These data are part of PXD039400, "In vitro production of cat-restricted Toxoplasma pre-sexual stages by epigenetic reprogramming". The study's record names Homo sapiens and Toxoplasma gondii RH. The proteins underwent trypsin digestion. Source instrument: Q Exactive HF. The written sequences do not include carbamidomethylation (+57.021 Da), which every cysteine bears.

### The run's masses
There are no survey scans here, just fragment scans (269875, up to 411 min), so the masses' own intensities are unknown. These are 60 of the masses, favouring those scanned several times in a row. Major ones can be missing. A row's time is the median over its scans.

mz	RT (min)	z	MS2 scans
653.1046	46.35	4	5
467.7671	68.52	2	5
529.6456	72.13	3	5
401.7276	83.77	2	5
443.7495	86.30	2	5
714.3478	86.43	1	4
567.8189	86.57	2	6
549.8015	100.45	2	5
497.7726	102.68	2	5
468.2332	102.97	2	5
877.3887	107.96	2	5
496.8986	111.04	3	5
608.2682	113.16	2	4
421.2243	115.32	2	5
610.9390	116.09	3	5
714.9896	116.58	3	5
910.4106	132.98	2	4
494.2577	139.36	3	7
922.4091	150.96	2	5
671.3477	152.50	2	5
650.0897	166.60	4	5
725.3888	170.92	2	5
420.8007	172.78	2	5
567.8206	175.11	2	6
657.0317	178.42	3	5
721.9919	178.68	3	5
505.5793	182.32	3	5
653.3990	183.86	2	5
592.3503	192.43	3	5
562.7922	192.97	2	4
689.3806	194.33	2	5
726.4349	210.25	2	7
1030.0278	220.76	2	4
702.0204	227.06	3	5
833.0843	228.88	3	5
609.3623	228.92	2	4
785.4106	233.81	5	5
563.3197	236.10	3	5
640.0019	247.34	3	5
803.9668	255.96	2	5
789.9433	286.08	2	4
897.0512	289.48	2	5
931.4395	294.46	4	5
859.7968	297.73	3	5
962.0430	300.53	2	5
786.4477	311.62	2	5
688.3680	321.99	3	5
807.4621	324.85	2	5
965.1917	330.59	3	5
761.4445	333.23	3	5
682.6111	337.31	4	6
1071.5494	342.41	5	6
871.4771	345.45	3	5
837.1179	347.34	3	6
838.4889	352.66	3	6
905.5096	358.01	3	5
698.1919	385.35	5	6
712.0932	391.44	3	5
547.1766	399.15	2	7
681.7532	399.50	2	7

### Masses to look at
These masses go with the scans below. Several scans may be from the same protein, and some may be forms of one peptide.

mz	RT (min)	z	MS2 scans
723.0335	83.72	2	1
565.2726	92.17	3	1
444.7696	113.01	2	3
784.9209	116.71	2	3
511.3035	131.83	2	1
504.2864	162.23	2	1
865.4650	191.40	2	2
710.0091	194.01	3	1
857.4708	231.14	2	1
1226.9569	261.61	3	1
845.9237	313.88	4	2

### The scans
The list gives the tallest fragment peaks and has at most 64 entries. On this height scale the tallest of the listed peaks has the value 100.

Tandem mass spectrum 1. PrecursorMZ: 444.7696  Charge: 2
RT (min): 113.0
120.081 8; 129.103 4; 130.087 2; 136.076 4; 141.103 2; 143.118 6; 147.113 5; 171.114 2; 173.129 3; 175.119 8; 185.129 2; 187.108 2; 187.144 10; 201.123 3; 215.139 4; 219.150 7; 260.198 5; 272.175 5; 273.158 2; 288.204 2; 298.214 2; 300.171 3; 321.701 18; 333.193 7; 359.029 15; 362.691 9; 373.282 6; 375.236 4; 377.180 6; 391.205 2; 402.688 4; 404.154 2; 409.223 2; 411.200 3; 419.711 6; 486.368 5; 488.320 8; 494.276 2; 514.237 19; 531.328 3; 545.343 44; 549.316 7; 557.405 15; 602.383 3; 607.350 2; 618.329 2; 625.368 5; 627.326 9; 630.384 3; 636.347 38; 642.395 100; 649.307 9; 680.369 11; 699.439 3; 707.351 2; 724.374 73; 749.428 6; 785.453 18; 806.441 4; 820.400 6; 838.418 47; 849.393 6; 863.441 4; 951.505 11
Peptide matches:
- VFPGLSIR | 0.99
Assignments: 120.081 Imm-F, 175.119 y1, 219.150 a2, 288.204 y2, 321.701 y6++, 375.236 y3, 488.320 y4, 545.343 y5, 625.368 y6-NH3, 642.395 y6

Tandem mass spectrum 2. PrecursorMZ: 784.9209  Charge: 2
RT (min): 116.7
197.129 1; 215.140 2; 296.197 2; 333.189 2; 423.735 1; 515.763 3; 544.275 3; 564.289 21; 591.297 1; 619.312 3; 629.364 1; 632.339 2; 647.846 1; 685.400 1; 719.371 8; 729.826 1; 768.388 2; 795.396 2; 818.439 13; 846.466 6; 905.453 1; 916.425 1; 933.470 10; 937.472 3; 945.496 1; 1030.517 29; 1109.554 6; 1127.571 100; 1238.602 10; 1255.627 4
Peptide matches:
- LTVQPPDVSALDSAR | 0.99
Assignments: 197.129 b2-H2O, 215.140 b2, 296.197 b3-H2O, 333.189 y3, 515.763 y10++, 544.275 y5-NH3, 564.289 y11++, 619.312 y12-H2O++, 632.339 y6, 719.371 y7, 818.439 y8, 933.470 y9, 1030.517 y10, 1109.554 y11-H2O, 1127.571 y11, 1238.602 y12-NH3, 1255.627 y12

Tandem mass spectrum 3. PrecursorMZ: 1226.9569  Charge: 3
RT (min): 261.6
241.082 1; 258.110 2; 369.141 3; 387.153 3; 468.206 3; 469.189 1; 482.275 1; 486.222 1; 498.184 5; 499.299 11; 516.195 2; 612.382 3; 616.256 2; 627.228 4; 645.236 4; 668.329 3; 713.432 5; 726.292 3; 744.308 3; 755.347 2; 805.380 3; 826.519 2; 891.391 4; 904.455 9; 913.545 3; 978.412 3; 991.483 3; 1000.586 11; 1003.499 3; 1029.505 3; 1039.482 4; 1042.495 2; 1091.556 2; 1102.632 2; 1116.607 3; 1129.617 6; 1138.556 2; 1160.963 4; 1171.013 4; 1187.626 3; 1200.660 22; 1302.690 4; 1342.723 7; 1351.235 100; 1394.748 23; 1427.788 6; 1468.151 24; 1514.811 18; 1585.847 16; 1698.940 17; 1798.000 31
Peptide matches:
- EEQEEVFSPPASDTVHVVLASNIAESSLTLPQVR | 0.99
Assignments: 241.082 b2-H2O, 258.110 int. EQ, 369.141 b3-H2O, 387.153 b3, 468.206 int. PPASD, 482.275 y4-NH3, 486.222 int. QEEV, 498.184 b4-H2O, 499.299 y4, 516.195 b4, 612.382 y5, 627.228 b5-H2O, 645.236 b5, 713.432 y6, 726.292 b6-H2O, 744.308 b6, 826.519 y7, 913.545 y8, 978.412 b8, 1000.586 y9, 1129.617 y10, 1200.660 y11, 1302.690 y25++, 1342.723 y26-NH3++, 1351.235 y26++, 1394.748 y27++, 1427.788 y13, 1514.811 y14, 1585.847 y15, 1698.940 y16, 1798.000 y17

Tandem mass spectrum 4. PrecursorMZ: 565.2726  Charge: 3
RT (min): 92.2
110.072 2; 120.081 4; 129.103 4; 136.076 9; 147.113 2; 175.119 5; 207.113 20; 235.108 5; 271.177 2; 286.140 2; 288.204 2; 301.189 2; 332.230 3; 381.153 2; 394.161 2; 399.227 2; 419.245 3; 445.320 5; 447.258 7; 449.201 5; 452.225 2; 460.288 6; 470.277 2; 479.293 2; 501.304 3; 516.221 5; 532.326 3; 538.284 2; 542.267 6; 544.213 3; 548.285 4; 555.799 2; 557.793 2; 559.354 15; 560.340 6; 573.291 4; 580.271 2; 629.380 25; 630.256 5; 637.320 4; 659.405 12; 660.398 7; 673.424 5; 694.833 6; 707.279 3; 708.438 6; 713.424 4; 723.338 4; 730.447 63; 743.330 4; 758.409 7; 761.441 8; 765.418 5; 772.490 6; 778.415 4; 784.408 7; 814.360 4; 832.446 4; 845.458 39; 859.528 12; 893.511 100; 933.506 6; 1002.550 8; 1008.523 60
Peptide matches:
- AAYDAGHYSEPLMLR | 0.99
Assignments: 110.072 Imm-H, 136.076 Imm-Y, 175.119 y1, 271.177 y2-NH3, 288.204 y2, 381.153 int. DAGH, 419.245 y3, 532.326 y4, 573.291 y9++, 629.380 y5, 637.320 y11++, 694.833 y12++, 845.458 y7, 1008.523 y8
Further peaks fit a co-eluting peptide: SFYGLDLGKK [z=2] - 147.113 y1, 235.108 b2, 332.230 y3, 560.340 y5, 673.424 y6, 730.447 y7, 893.511 y8

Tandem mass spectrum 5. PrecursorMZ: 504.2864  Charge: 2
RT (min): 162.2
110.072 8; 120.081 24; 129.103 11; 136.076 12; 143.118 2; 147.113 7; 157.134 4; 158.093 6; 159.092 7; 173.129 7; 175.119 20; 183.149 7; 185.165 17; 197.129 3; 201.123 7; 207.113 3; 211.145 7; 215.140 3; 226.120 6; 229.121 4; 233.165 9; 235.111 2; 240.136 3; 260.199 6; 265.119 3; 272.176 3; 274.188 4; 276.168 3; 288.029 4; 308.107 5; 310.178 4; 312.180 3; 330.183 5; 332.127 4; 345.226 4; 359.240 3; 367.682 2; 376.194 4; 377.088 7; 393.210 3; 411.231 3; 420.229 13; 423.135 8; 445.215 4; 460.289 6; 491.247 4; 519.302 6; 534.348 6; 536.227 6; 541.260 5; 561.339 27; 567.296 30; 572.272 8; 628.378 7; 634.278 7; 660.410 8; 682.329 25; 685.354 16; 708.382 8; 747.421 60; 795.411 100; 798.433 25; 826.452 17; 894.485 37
Peptide matches:
- IVIDFCLK | 0.99
Assignments: 120.081 Imm-F, 129.103 y1-H2O, 147.113 y1, 185.165 a2, 260.199 y2, 420.229 y3, 423.135 int. DFC, 567.296 y4, 682.329 y5, 795.411 y6, 894.485 y7

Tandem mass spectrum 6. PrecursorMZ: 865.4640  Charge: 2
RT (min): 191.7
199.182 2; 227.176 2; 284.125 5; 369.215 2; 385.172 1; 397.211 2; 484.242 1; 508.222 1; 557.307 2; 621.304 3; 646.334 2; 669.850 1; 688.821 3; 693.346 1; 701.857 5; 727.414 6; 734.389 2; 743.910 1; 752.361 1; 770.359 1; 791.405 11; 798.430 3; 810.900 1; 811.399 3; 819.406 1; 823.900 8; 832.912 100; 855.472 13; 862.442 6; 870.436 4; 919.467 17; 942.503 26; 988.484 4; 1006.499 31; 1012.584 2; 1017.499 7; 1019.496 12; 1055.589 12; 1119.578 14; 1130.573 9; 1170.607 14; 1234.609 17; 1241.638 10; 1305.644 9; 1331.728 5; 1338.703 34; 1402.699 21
Peptide matches:
- LLTPADLSGAGLLM[Oxidation]EGR | 0.99
Assignments: 199.182 a2, 227.176 b2, 284.125 int. PAD, 385.172 int. TPAD, 397.211 int. PADL, 484.242 int. PADLS, 508.222 y4, 557.307 y5-CH4SO, 621.304 y5, 669.850 y14-CH4SO++, 693.346 y14-NH3++, 701.857 y14++, 727.414 y7-CH4SO, 734.389 y6, 791.405 y7, 855.472 y9-CH4SO, 862.442 y8, 919.467 y9, 942.503 y10-CH4SO, 988.484 y10-H2O, 1006.499 y10, 1055.589 y11-CH4SO, 1119.578 y11, 1170.607 y12-CH4SO, 1234.609 y12, 1305.644 y13, 1338.703 y14-CH4SO, 1402.699 y14

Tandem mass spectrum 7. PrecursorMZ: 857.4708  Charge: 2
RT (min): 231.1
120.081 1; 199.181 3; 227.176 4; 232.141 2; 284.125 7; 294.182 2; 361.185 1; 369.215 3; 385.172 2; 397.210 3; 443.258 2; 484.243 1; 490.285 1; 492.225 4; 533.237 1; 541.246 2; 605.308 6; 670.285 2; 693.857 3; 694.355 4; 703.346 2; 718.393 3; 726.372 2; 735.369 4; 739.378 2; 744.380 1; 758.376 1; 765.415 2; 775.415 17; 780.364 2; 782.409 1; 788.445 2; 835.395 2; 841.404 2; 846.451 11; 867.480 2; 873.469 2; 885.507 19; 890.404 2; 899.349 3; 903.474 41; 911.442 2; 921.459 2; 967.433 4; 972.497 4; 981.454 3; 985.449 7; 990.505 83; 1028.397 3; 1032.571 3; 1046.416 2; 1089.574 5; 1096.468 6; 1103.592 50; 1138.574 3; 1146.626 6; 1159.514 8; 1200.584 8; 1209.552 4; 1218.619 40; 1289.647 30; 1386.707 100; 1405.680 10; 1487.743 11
Against scan 6, the neutral mass is about 15.99 Da lighter. The peaks in common include that scan's b2. Shifted by that mass: that scan's y4 to 492.225, y5 to 605.308, y6 to 718.393, y7 to 775.415, y8 to 846.451.
Peptide matches:
- LLTPADLSGAGLLMEGR | 0.99
Assignments: 199.181 a2, 227.176 b2, 232.141 y2, 284.125 int. PAD, 361.185 y3, 385.172 int. TPAD, 397.210 int. PADL, 484.243 int. PADLS, 492.225 y4, 605.308 y5, 693.857 y14++, 694.355 y14++ iso1, 718.393 y6, 735.369 y15-H2O++, 744.380 y15++, 775.415 y7, 846.451 y8, 903.474 y9, 972.497 y10-H2O, 990.505 y10, 1103.592 y11, 1218.619 y12, 1289.647 y13, 1386.707 y14, 1487.743 y15

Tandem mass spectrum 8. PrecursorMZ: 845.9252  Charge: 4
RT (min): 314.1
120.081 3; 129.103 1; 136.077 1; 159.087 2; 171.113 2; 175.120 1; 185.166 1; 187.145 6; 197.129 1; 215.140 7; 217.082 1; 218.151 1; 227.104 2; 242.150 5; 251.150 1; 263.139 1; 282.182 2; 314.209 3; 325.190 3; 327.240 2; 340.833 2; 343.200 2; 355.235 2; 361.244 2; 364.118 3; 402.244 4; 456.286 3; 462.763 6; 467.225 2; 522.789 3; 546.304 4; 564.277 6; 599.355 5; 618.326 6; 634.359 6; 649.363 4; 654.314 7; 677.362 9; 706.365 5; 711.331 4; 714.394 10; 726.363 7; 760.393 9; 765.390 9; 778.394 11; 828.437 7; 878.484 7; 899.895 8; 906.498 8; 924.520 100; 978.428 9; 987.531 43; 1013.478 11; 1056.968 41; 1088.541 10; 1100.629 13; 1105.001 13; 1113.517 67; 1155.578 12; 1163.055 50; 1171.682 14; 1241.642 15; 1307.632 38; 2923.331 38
Peptide matches:
- LGALTSDSEDAEITNLGHLMM[Oxidation]QLPIDTHLTK | 0.35
- LGALTSDSEDAEITNLGHLM[Oxidation]MQLPIDTHLTK | 0.25
The peaks do not settle the modification site.
Assignments (top candidate): 129.103 y1-H2O, 171.113 b2, 242.150 b3, 327.240 a4, 355.235 b4, 361.244 y3, 456.286 b5, 462.763 y8++, 599.355 y5, 906.498 y8-H2O, 924.520 y8

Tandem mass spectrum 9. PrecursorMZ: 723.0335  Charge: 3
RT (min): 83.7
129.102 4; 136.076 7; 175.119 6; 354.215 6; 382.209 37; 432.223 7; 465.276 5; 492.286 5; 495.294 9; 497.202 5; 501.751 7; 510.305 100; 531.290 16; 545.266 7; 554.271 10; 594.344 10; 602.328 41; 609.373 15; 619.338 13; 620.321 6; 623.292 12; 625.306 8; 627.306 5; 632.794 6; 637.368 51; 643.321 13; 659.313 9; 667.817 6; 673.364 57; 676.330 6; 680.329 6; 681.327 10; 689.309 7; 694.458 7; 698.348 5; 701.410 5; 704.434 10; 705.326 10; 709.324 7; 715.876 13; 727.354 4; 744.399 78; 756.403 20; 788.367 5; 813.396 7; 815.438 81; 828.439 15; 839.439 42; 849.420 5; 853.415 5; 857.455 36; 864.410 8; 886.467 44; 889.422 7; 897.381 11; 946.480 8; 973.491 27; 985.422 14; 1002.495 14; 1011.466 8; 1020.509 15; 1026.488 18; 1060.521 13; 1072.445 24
Peptide matches:
- FVHSTALTYSSSAAAAAVQER | 0.99
Assignments: 136.076 Imm-Y, 175.119 y1, 432.223 y3, 501.751 b9-H2O++, 531.290 y4, 545.266 b10-H2O++, 554.271 b10++, 602.328 y5, 625.306 b6-H2O, 643.321 b6, 667.817 b13-H2O++, 673.364 y6, 744.399 y7, 756.403 b7, 815.438 y8, 839.439 b8-H2O, 857.455 b8, 886.467 y9, 973.491 y10, 1002.495 b9-H2O, 1020.509 b9

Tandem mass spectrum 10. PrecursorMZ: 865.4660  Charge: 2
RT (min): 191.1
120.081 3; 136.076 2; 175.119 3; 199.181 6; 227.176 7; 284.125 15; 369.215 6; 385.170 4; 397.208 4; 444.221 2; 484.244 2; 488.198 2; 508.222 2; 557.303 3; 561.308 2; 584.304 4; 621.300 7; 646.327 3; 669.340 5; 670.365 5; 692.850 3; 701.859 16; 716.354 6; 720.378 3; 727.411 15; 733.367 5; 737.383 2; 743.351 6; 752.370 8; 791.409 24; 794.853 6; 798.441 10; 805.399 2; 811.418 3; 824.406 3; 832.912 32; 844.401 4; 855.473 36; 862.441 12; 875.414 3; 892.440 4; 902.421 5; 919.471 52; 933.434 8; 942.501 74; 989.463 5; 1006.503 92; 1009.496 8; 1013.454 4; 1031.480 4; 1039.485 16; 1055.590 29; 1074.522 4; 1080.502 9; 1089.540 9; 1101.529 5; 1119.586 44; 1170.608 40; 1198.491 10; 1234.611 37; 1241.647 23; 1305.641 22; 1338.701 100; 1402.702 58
Same precursor as scan 6. Recurring here: scan 6's y8, y9, y10, y11, y12, y13, y14 and y14++.
Peptide matches:
- LLTPADLSGAGLLM[Oxidation]EGR | 0.99
Assignments: 175.119 y1, 199.181 a2, 227.176 b2, 284.125 int. PAD, 385.170 int. TPAD, 397.208 int. PADL, 444.221 y4-CH4SO, 484.244 int. PADLS, 508.222 y4, 557.303 y5-CH4SO, 621.300 y5, 692.850 y14-H2O++, 701.859 y14++, 720.378 y15-CH4SO++, 727.411 y7-CH4SO, 752.370 y15++, 791.409 y7, 855.473 y9-CH4SO, 862.441 y8, 919.471 y9, 942.501 y10-CH4SO, 989.463 y10-NH3, 1006.503 y10, 1055.590 y11-CH4SO, 1119.586 y11, 1170.608 y12-CH4SO, 1234.611 y12, 1241.647 y13-CH4SO, 1305.641 y13, 1338.701 y14-CH4SO, 1402.702 y14

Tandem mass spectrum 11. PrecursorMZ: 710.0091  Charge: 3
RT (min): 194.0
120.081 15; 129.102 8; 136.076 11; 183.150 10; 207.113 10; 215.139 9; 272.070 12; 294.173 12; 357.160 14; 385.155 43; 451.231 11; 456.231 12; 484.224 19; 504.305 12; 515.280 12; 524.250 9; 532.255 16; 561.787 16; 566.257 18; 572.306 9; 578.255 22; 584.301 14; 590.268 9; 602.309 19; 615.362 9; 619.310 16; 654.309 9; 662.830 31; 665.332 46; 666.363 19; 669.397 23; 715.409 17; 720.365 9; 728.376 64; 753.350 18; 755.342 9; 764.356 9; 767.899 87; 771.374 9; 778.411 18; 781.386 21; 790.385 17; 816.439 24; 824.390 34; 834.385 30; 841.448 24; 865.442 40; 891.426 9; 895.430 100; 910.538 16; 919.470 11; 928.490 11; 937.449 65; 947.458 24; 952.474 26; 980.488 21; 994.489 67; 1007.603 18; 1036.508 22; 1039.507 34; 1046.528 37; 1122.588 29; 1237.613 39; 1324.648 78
Peptide matches:
- LDSSTVWTGAASSSLVDFER | 0.90
Assignments: 120.081 Imm-F, 451.231 y3, 566.257 y4, 665.332 y5, 771.374 b7-H2O, 778.411 y6, 865.442 y7, 952.474 y8, 1039.507 y9

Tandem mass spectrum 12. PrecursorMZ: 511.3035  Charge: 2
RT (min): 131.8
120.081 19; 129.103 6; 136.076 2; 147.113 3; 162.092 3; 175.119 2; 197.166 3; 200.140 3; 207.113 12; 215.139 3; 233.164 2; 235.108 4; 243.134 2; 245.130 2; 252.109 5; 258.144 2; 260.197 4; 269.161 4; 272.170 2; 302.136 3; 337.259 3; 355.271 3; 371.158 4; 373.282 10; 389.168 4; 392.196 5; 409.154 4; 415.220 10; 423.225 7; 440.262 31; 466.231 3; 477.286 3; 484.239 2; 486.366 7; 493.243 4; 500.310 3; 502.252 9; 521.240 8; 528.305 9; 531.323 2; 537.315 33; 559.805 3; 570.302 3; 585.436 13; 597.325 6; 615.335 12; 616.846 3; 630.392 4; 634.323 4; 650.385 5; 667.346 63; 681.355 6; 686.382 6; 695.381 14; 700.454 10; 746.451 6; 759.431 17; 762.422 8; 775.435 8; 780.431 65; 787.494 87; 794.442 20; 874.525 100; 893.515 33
Peptide matches:
- FSSDVLLLK | 0.99
Assignments: 120.081 Imm-F, 129.103 y1-H2O, 147.113 y1, 207.113 a2, 235.108 b2, 260.197 y2, 302.136 int. SDV, 355.271 y3-H2O, 373.282 y3, 389.168 int. SSDV, 415.220 int. SDVL, 486.366 y4, 585.436 y5, 787.494 y7, 874.525 y8

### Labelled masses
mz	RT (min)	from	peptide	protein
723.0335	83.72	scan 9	FVHSTALTYSSSAAAAAVQER	Helicase associated domain (Ha2) protein (A0A7J6KEY8)
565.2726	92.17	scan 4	AAYDAGHYSEPLMLR	Helicase associated domain (Ha2) protein (A0A7J6KEY8)
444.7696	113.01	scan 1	VFPGLSIR	Helicase associated domain (Ha2) protein (A0A7J6KEY8)
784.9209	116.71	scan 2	LTVQPPDVSALDSAR	Helicase associated domain (Ha2) protein (A0A7J6KEY8)
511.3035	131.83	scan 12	FSSDVLLLK	Helicase associated domain (Ha2) protein (A0A7J6KEY8)
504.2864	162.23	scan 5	IVIDFCLK	Helicase associated domain (Ha2) protein (A0A7J6KEY8)
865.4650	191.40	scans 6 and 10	LLTPADLSGAGLLM[Oxidation]EGR	Helicase associated domain (Ha2) protein (A0A7J6KEY8)
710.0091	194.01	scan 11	LDSSTVWTGAASSSLVDFER	Helicase associated domain (Ha2) protein (A0A7J6KEY8)
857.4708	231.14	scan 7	LLTPADLSGAGLLMEGR	Helicase associated domain (Ha2) protein (A0A7J6KEY8)
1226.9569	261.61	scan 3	EEQEEVFSPPASDTVHVVLASNIAESSLTLPQVR	Helicase associated domain (Ha2) protein (A0A7J6KEY8)
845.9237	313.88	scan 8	LGALTSDSEDAEITNLGHLMM[Oxidation]QLPIDTHLTK (only a guess)	Helicase associated domain (Ha2) protein (A0A7J6KEY8), if the peptide is right

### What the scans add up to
- Scans 1, 2, 3, 4, 5, 6, 7, 9, 10, 11 and 12: 9 peptides of Helicase associated domain (Ha2) protein (TGRH88_008120, A0A7J6KEY8, Toxoplasma gondii). These scans cover residues 505-521, 665-684, 724-765, 799-806, 893-907, 996-1010 and 1144-1173 of its 2234 residues. Scan 8 may belong here too.